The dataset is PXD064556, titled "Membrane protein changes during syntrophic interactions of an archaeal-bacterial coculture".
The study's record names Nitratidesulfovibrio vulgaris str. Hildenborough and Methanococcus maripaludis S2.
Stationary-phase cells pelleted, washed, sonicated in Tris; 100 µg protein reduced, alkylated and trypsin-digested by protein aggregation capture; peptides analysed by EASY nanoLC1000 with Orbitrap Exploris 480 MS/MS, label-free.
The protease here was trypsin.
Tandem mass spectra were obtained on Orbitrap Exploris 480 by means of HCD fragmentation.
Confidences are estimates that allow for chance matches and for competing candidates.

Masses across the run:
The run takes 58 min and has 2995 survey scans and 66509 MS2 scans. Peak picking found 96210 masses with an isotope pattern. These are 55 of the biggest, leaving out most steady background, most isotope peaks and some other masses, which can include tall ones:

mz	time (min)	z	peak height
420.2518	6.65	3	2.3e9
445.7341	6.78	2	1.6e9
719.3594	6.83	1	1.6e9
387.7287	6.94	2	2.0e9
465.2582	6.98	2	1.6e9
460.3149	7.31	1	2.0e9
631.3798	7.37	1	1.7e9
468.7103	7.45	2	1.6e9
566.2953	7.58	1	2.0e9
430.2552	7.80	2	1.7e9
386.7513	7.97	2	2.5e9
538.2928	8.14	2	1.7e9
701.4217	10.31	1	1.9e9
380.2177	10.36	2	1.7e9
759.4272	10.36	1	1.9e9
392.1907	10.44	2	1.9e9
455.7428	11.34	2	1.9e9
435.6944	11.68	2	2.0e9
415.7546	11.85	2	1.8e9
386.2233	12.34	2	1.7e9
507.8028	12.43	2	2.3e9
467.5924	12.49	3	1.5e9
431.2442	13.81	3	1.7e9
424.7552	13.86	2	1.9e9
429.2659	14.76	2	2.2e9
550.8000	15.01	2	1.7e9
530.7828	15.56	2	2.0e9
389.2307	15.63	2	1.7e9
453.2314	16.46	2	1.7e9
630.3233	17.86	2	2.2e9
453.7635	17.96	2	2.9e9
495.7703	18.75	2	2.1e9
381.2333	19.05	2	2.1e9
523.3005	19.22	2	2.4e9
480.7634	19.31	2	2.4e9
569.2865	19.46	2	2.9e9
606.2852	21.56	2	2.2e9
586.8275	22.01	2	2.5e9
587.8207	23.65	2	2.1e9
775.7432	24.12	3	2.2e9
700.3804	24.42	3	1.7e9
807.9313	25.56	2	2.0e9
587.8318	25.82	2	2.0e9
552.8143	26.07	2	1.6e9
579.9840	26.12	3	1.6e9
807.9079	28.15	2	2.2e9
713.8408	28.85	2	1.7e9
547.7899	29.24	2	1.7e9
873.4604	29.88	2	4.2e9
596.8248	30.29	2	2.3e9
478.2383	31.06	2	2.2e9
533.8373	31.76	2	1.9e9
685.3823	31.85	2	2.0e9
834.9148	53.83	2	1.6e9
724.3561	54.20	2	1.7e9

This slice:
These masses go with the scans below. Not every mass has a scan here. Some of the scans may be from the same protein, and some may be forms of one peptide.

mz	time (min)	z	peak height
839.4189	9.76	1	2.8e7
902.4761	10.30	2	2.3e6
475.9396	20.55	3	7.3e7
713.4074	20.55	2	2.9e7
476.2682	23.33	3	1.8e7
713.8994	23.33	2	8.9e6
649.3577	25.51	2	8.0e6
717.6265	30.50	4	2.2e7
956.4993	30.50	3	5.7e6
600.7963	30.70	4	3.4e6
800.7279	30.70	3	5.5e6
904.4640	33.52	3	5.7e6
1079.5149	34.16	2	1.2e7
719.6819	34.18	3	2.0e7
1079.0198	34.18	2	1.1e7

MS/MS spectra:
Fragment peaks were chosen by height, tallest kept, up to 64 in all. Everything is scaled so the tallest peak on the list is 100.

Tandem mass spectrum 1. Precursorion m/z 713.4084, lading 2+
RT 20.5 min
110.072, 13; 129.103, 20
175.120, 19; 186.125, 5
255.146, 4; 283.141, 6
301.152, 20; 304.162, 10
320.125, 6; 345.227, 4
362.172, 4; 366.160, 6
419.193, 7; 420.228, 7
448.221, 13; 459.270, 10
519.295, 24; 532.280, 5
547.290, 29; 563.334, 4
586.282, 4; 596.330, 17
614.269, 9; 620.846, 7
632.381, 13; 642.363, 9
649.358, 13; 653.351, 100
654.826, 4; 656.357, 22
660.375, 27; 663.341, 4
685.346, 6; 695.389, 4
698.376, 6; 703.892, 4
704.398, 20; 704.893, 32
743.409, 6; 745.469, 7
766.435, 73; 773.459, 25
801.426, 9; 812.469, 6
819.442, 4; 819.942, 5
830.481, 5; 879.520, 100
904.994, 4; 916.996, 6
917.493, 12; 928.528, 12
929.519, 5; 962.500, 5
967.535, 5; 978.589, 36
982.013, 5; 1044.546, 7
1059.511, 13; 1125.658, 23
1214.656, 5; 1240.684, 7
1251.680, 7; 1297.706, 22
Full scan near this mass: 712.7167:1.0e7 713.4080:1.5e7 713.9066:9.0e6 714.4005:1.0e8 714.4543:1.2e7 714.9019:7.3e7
Proposed peptide: KGDFVLIGHNGIR
Reliability: very high
Marked peaks: imm(H) 110.072 | y1 175.120 | b2 186.125 | b3-18 283.141 | b3 301.152 | int GDF 320.125 | y3 345.227 | int DFV 362.172 | int GDFV 419.193 | a4 420.228 | b4 448.221 | y4 459.270 | a5 519.295 | b5 547.290 | y10^2+ 563.334 | y5 596.330 | y11^2+ 620.846 | a6 632.381 | b6-18 642.363 | y12^2+ 649.358 | y6 653.351 | b6 660.375 | precursor-18^2+ 704.398 | precursor-17^2+ 704.893 | a7 745.469 | y7 766.435 | b7 773.459 | b8-18 812.469 | b8 830.481 | y8 879.520 | b9 967.535 | y9 978.589 | y10 1125.658 | y11 1240.684 | b12 1251.680 | y12 1297.706

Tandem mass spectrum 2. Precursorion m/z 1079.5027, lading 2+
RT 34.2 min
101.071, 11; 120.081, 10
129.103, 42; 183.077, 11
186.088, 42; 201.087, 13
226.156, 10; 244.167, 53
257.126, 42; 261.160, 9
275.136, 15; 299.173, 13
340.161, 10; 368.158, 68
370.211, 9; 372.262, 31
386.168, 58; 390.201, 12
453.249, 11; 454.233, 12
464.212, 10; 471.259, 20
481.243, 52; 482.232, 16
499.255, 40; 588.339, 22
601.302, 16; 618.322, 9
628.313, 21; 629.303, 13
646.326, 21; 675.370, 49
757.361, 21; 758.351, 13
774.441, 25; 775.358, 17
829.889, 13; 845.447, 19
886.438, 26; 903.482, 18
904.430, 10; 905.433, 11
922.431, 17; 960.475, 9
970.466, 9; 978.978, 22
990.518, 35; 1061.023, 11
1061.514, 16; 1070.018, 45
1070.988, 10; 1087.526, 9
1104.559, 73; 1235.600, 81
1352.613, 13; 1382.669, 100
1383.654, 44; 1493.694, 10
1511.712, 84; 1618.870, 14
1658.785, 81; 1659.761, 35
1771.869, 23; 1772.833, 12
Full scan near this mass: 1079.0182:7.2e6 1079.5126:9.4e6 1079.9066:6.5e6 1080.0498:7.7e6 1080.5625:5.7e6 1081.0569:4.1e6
Proposed peptide: EAGQLFEFMNSEVSSEKPK isolated at M+1
Reliability: high
Marked peaks: imm(Q) 101.071 | imm(F) 120.081 | y1-18 129.103 | b2-18 183.077 | int GQ 186.088 | b2 201.087 | y2-18 226.156 | y2 244.167 | int AGQ 257.126 | int LF 261.160 | int GQL 299.173 | b4-18 368.158 | int AGQL 370.211 | y3 372.262 | b4 386.168 | a5 471.259 | b5-18 481.243 | b5-17 482.232 | b5 499.255 | y5 588.339 | b6-18 628.313 | b6 646.326 | y6 675.370 | b7-18 757.361 | y7 774.441 | b7 775.358 | y14^2+ 829.889 | y15^2+ 886.438 | y8 903.482 | b8-18 904.430 | b8-18 M+1 905.433 | b8 922.431 | y17-17^2+ 970.466 | y17^2+ 978.978 | y9 990.518 | precursor-18^2+ 1070.018 | y10-17 1087.526 | y10 1104.559 | y11 1235.600 | y12 1382.669 | y13-18 1493.694 | y13 1511.712 | y14 1658.785 | y15 1771.869

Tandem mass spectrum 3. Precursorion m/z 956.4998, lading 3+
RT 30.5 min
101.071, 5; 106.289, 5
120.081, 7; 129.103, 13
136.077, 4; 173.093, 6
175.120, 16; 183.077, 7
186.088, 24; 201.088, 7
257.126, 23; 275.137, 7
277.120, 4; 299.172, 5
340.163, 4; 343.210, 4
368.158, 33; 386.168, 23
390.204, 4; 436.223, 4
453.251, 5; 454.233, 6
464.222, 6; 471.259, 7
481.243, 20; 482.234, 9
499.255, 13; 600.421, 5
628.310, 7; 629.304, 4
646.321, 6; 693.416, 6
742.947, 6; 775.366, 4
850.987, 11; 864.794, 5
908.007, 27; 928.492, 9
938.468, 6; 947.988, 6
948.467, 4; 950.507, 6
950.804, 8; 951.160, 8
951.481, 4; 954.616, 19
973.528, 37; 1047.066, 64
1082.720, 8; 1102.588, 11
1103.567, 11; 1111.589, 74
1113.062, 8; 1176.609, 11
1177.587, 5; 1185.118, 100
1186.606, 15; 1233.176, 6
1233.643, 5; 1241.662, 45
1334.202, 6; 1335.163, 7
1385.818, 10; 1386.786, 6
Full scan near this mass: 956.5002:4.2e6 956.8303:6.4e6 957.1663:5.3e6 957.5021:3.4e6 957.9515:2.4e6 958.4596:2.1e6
Proposed peptide: EAGQLFEFMNSEVSSEKPKEAIIKR
Reliability: very high
Marked peaks: imm(Q) 101.071 | imm(F) 120.081 | a2 173.093 | y1 175.120 | b2-18 183.077 | int GQ 186.088 | b2 201.088 | int AGQ 257.126 | int FE 277.120 | int GQL 299.172 | b4-18 368.158 | b4 386.168 | int LFE 390.204 | a5 471.259 | b5-18 481.243 | b5 499.255 | y5 600.421 | b6-18 628.310 | b6 646.321 | y12^2+ 693.416 | y13^2+ 742.947 | b7 775.366 | y15^2+ 850.987 | y16^2+ 908.007 | y8 954.616 | y17^2+ 973.528 | y18^2+ 1047.066 | y9 1082.720 | y19-18^2+ 1102.588 | y19^2+ 1111.589 | y20-17^2+ 1176.609 | y20^2+ 1185.118 | y21^2+ 1241.662 | y23^2+ 1334.202 | y12 1385.818

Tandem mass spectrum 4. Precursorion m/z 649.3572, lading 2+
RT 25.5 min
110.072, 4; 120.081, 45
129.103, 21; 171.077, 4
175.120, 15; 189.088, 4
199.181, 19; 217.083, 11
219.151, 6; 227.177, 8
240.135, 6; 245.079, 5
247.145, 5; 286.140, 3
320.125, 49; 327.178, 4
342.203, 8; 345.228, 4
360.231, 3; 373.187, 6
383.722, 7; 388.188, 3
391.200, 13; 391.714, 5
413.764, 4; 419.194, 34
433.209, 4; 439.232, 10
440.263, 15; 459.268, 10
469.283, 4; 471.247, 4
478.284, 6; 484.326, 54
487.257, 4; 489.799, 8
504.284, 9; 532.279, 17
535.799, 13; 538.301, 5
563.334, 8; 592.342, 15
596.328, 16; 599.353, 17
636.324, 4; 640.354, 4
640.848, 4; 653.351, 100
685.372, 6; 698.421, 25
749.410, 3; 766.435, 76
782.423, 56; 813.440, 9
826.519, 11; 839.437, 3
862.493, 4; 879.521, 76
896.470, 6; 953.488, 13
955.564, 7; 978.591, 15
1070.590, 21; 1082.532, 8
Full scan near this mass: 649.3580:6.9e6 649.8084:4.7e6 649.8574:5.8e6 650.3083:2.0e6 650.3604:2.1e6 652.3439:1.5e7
Relative to scan 1, the neutral mass is about 128.10 Da lighter. Recurring here: that scan's y3, y4, y5, y6, y7, y8, y9 and y10^2+. Shifted by that mass: scan 1's b4 to 320.125 (b3 here), b5 to 419.194 (b4 here), b6 to 532.279 (b5 here), b9 to 839.437 (b8 here).
Proposed peptide: GDFVLIGHNGIR
Reliability: very high
Marked peaks: imm(H) 110.072 | imm(F) 120.081 | y1 175.120 | int LI-28 199.181 | int FV-28 219.151 | int LI 227.177 | int FV 247.145 | b3 320.125 | y6^2+ 327.178 | y3 345.228 | int FVL 360.231 | y7^2+ 383.722 | a4 391.200 | b4 419.194 | y8^2+ 440.263 | y4 459.268 | y9^2+ 489.799 | a5 504.284 | b5 532.279 | y10^2+ 563.334 | y5 596.328 | y6-17 636.324 | precursor-18^2+ 640.354 | precursor-17^2+ 640.848 | y6 653.351 | y7-17 749.410 | y7 766.435 | b8 839.437 | y8-17 862.493 | y8 879.521 | b9 953.488 | y9 978.591
Likely also present: TDEGNPFVTYR, charge 2, m/z 649.81; its peaks: b2 217.083 | y3 439.232 | y4 538.301 | y5 685.372 | y6 782.423 | y7 896.470 | y9 1082.532

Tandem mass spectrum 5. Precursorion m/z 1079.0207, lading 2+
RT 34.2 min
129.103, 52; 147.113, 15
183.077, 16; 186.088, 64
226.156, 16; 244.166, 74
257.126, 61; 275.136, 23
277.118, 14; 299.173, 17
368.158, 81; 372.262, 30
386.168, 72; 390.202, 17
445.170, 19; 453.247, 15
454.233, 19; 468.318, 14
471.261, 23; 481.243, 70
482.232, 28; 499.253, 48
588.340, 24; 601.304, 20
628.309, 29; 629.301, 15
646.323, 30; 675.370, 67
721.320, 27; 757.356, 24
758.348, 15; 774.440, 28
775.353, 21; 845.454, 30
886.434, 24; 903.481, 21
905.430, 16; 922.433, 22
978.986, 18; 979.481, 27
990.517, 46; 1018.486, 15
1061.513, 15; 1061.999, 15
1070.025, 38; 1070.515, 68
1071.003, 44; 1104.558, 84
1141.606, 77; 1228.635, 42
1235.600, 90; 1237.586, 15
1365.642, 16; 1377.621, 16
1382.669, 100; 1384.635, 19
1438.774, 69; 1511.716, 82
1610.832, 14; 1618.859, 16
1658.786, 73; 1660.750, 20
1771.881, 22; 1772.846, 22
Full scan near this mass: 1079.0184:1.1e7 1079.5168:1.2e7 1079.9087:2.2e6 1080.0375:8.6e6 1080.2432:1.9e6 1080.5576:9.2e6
Against scan 3, this peptide measures about 710.45 Da lighter. Shared peaks include scan 3's b4, b5 and b6. Shifted by that mass, divided by the ion's charge: that scan's y8 to 244.166 (y2 here), y9 to 372.262 (y3 here), y12 to 675.370 (y6 here), y21^2+ to 886.434 (y15^2+ here).
Proposed peptide: EAGQLFEFMNSEVSSEKPK
Reliability: very high
Marked peaks: y1-18 129.103 | y1 147.113 | b2-18 183.077 | int GQ 186.088 | y2-18 226.156 | y2 244.166 | int AGQ 257.126 | int FE 277.118 | int GQL 299.173 | b4-18 368.158 | y3 372.262 | b4 386.168 | int LFE 390.202 | a5 471.261 | b5-18 481.243 | b5-17 482.232 | b5 499.253 | y5 588.340 | b6-18 628.309 | b6-17 629.301 | b6 646.323 | y6 675.370 | b7-18 757.356 | y7 774.440 | y15^2+ 886.434 | y8 903.481 | b8 922.433 | y9 990.517 | y10 1104.558 | y11 1235.600 | y12-17 1365.642 | y12 1382.669 | y13 1511.716 | y14 1658.786

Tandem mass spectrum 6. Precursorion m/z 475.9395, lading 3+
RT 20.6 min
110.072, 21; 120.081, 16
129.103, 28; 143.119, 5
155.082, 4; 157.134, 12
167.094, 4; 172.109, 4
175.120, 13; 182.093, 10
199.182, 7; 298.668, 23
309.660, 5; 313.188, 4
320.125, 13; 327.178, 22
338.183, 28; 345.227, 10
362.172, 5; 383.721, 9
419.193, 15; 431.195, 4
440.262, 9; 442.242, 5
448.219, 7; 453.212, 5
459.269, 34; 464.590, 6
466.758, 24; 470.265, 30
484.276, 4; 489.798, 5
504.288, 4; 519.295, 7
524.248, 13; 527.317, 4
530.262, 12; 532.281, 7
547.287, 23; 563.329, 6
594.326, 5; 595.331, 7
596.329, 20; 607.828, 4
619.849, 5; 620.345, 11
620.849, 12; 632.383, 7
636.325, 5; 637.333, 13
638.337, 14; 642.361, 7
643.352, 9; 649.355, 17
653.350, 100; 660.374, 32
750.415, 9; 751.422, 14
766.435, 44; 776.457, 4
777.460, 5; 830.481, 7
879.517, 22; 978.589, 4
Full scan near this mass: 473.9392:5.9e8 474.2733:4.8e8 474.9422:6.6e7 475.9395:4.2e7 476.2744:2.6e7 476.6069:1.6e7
Same neutral mass as scan 1, in a different charge state and at about the same time. The peaks in common include that scan's y5, y6, y7, y8, y9, y10^2+, y11^2+ and y12^2+.
Proposed peptide: KGDFVLIGHNGIR
Reliability: very high
Marked peaks: imm(H) 110.072 | imm(F) 120.081 | y1 175.120 | y5^2+ 298.668 | int GDF 320.125 | y6^2+ 327.178 | y3 345.227 | int DFV 362.172 | y7^2+ 383.721 | int GDFV 419.193 | b4-17 431.195 | y8^2+ 440.262 | y4-17 442.242 | b4 448.219 | y4 459.269 | precursor-17^3+ 470.265 | b9^2+ 484.276 | y9^2+ 489.798 | a5 519.295 | b5-17 530.262 | b5 547.287 | y10^2+ 563.329 | y5 596.329 | y11^2+ 620.849 | a6 632.383 | y6-17 636.325 | b6-18 642.361 | b6-17 643.352 | y12^2+ 649.355 | y6 653.350 | b6 660.374 | y7 766.435 | b8 830.481 | y8 879.517 | y9 978.589
Likely also present: QAILADYR, charge 2, m/z 475.26; its peaks: b3 313.188 | y2 338.183 | y3 453.212 | y4 524.248 | y5 637.333 | y6 750.415

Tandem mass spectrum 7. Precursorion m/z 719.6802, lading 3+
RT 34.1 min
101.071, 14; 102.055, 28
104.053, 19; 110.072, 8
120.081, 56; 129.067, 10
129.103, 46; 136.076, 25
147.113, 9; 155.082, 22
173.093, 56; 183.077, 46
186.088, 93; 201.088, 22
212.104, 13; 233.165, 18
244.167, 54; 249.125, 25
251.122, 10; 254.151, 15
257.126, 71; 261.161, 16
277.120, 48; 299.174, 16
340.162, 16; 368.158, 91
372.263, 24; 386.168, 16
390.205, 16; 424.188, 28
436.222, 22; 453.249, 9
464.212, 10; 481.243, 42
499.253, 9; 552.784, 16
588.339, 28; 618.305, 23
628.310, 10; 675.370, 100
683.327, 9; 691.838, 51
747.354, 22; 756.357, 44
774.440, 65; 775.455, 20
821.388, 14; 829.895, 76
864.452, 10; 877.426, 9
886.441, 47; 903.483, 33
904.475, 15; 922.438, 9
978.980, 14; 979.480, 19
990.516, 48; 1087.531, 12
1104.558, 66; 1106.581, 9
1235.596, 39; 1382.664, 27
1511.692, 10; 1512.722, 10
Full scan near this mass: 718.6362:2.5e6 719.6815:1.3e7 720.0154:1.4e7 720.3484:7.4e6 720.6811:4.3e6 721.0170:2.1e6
Same neutral mass as scan 5, in a different charge state and at about the same time. Shared peaks include that scan's y6, y7, y8, y9, y10, y11, y12 and y15^2+.
Proposed peptide: EAGQLFEFMNSEVSSEKPK
Reliability: very high
Marked peaks: imm(Q) 101.071 | a1 102.055 | imm(M) 104.053 | imm(F) 120.081 | int AG 129.067 | y1-18 129.103 | y1 147.113 | a2 173.093 | b2-18 183.077 | int GQ 186.088 | b2 201.088 | int LF-28 233.165 | y2 244.167 | int FE-28 249.125 | int AGQ 257.126 | int LF 261.161 | int FE 277.120 | int GQL 299.174 | b4-18 368.158 | y3 372.263 | b4 386.168 | int LFE 390.205 | int FEF 424.188 | b5-18 481.243 | b5 499.253 | y10^2+ 552.784 | y5 588.339 | y11^2+ 618.305 | b6-18 628.310 | y6 675.370 | y12-17^2+ 683.327 | y12^2+ 691.838 | y13-18^2+ 747.354 | y13^2+ 756.357 | y7 774.440 | y14-17^2+ 821.388 | y14^2+ 829.895 | y15-18^2+ 877.426 | y15^2+ 886.441 | y8 903.483 | b8 922.438 | y17^2+ 978.980 | y17^2+ M+1 979.480 | y9 990.516 | y10-17 1087.531 | y10 1104.558 | y11 1235.596 | y12 1382.664

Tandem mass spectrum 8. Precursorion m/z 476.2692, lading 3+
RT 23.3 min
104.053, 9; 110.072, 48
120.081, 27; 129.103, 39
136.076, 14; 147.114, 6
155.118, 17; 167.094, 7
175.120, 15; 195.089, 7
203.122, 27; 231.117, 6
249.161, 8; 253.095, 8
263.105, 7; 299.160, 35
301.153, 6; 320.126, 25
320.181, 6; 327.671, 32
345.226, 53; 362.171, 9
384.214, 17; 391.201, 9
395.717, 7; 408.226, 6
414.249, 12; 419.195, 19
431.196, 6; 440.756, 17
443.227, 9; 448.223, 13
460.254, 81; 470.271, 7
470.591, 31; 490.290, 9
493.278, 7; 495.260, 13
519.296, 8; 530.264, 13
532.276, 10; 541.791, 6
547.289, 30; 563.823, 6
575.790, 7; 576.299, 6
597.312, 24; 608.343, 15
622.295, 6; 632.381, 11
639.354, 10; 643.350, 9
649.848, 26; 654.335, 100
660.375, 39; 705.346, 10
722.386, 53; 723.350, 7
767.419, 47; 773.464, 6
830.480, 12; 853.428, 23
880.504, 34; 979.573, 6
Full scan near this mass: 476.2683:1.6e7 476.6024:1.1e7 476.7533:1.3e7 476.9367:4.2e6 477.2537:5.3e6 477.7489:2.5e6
Relative to scan 1, this peptide measures about 0.98 Da heavier. Recurring here: that scan's b3, b4, b5, b6, b7, b8, y1 and y3. Shifted by that mass: scan 1's y4 to 460.254, y5 to 597.312, y6 to 654.335, y7 to 767.419, y8 to 880.504.
Proposed peptide: KGDFVLIGHN(+0.98)GIR
Reliability: very high
Marked peaks: imm(H) 110.072 | imm(F) 120.081 | int GH-28 167.094 | y1 175.120 | int GH 195.089 | int HN(+0.98) 253.095 | int DF 263.105 | y5^2+ 299.160 | b3 301.153 | int GDF 320.126 | y6^2+ 327.671 | y3 345.226 | int DFV 362.171 | y7^2+ 384.214 | int GDFV 419.195 | b4-17 431.196 | y8^2+ 440.756 | y4-17 443.227 | b4 448.223 | y4 460.254 | precursor-17^3+ 470.591 | y9^2+ 490.290 | a5 519.296 | b5-17 530.264 | b10^2+ 541.791 | b5 547.289 | y10^2+ 563.823 | y5 597.312 | a6 632.381 | b6-17 643.350 | y12^2+ 649.848 | y6 654.335 | b6 660.375 | y7 767.419 | b7 773.464 | b8 830.480 | y8 880.504 | y9 979.573

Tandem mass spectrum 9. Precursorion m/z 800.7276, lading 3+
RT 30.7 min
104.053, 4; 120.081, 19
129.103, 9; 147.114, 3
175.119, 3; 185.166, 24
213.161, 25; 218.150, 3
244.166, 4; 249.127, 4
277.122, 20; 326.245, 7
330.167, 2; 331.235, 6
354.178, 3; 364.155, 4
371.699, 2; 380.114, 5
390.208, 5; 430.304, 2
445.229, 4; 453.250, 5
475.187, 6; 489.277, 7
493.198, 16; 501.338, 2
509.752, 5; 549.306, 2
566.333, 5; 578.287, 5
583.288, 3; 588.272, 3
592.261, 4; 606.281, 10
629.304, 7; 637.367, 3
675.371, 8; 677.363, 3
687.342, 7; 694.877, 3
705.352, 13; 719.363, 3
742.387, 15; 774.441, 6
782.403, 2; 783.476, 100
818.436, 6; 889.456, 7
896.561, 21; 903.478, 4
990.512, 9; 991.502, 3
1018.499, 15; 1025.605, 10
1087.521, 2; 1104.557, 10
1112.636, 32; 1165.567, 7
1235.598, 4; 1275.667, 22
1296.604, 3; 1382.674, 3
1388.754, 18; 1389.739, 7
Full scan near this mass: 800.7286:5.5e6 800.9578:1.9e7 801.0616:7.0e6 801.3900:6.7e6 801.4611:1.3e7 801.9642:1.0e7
Relative to scan 5, this peptide measures about 243.13 Da heavier. The peaks in common include scan 5's y2, y6, y7, y8, y9, y10, y11 and y12. Moved by the same mass: that scan's b4 to 629.304 (b6 here), b5 to 742.387 (b7 here), b6 to 889.456 (b8 here), b8 to 1165.567 (b10 here).
Proposed peptide: SREAGQLFEFMNSEVSSEKPK
Reliability: very high
Marked peaks: imm(M) 104.053 | imm(F) 120.081 | y1-18 129.103 | y1 147.114 | y2 244.166 | b7^2+ 371.699 | b8^2+ 445.229 | b9^2+ 509.752 | b10^2+ 583.288 | b6 629.304 | y6 675.371 | b7 742.387 | y7 774.441 | b8 889.456 | y8 903.478 | y9 990.512 | b9 1018.499 | y10-17 1087.521 | y10 1104.557 | b10 1165.567 | y11 1235.598 | b11 1296.604 | y12 1382.674

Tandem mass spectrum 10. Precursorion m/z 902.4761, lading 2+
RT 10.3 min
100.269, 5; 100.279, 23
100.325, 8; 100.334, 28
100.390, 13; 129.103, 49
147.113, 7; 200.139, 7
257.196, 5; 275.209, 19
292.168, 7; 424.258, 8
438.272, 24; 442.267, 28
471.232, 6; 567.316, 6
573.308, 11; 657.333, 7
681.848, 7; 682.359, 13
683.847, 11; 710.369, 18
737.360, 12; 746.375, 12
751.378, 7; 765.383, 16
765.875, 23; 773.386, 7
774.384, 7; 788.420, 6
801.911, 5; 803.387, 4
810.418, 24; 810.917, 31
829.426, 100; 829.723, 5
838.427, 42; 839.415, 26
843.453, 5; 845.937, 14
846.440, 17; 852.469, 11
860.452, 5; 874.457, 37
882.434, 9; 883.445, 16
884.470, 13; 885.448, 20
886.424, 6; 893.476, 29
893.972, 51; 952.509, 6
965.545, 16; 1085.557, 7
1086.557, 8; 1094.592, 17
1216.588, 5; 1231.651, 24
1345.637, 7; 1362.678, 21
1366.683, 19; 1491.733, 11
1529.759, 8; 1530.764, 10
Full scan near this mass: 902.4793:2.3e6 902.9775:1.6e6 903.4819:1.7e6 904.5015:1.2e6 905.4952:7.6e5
Proposed peptide: IAKEMHEIREEYKK
Reliability: very high
Marked peaks: y1-18 129.103 | y1 147.113 | int AK 200.139 | y2-18 257.196 | y2 275.209 | int YK 292.168 | b4-18 424.258 | y3 438.272 | b4 442.267 | y4 567.316 | b5 573.308 | y10^2+ 681.848 | b11^2+ 683.847 | b6 710.369 | y11-18^2+ 737.360 | y11^2+ 746.375 | b12^2+ 765.383 | y12-17^2+ 801.911 | y12^2+ 810.418 | y12^2+ M+1 810.917 | b13^2+ 829.426 | b7 839.415 | y13^2+ 845.937 | y13^2+ M+1 846.440 | y6 852.469 | precursor-18^2+ 893.476 | precursor-17^2+ 893.972 | b8 952.509 | y7 965.545 | y8 1094.592 | y9 1231.651 | y10 1362.678 | b11 1366.683 | y11 1491.733 | b12 1529.759 | b12 M+1 1530.764

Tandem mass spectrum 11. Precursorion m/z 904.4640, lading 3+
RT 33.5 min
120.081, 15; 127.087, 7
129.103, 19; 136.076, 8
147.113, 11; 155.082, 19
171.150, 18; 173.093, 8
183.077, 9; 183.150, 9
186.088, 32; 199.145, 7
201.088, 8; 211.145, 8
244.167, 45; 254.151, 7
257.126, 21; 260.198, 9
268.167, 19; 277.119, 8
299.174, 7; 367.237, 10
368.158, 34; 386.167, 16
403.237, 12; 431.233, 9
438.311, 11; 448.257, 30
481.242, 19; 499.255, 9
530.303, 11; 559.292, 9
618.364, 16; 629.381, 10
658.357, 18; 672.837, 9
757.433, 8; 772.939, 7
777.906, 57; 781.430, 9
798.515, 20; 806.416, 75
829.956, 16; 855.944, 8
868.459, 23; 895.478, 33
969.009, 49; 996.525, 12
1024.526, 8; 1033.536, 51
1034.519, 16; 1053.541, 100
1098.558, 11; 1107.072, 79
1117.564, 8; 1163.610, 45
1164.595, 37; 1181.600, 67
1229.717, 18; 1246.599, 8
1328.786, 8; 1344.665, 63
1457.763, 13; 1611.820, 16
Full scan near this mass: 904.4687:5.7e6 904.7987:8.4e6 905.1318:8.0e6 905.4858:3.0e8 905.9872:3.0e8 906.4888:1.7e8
Relative to scan 3, this peptide measures about 156.11 Da lighter. The peaks in common include scan 3's b2, b4 and b5. Moved by the same mass, divided by the ion's charge: scan 3's y8 to 798.515 (y7 here), y12 to 1229.717 (y11 here), y15^2+ to 772.939 (y14^2+ here), y16^2+ to 829.956 (y15^2+ here), y17^2+ to 895.478 (y16^2+ here).
Proposed peptide: EAGQLFEFMNSEVSSEKPKEAIIK
Reliability: very high
Marked peaks: imm(F) 120.081 | y1-18 129.103 | y1 147.113 | a2 173.093 | b2-18 183.077 | b2 201.088 | int AGQ 257.126 | y2 260.198 | int GQL 299.174 | b4-18 368.158 | b4 386.167 | b5-18 481.242 | b5 499.255 | y14^2+ 772.939 | y7 798.515 | y15^2+ 829.956 | y16^2+ 895.478 | y17^2+ 969.009 | y18-18^2+ 1024.526 | y18^2+ 1033.536 | y19-17^2+ 1098.558 | y19^2+ 1107.072 | y20^2+ 1163.610 | y11 1229.717 | y12 1328.786

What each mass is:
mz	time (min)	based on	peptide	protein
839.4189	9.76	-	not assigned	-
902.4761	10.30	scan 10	IAKEMHEIREEYKK	MMP1218
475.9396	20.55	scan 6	KGDFVLIGHNGIR	MMP1218
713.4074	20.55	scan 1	KGDFVLIGHNGIR	MMP1218
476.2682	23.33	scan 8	KGDFVLIGHN(+0.98)GIR	MMP1218
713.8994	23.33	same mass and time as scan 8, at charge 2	KGDFVLIGHN(+0.98)GIR	MMP1218
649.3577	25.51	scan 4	GDFVLIGHNGIR	MMP1218
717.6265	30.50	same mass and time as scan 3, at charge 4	EAGQLFEFMNSEVSSEKPKEAIIKR	MMP1218
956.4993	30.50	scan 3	EAGQLFEFMNSEVSSEKPKEAIIKR	MMP1218
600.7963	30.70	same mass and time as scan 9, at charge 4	SREAGQLFEFMNSEVSSEKPK	MMP1218
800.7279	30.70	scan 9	SREAGQLFEFMNSEVSSEKPK	MMP1218
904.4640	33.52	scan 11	EAGQLFEFMNSEVSSEKPKEAIIK	MMP1218
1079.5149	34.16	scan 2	EAGQLFEFMNSEVSSEKPK isolated at M+1	MMP1218
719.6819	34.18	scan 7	EAGQLFEFMNSEVSSEKPK	MMP1218
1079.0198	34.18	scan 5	EAGQLFEFMNSEVSSEKPK	MMP1218

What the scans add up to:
- Scans 1, 2, 3, 4, 5, 6, 7, 8, 9, 10 and 11: 7 peptides of Ornithine cyclodeaminase (MMP1218, Q6LXX7, Methanococcus maripaludis). These scans cover residues 143-155 and 162-202 of its 415 residues.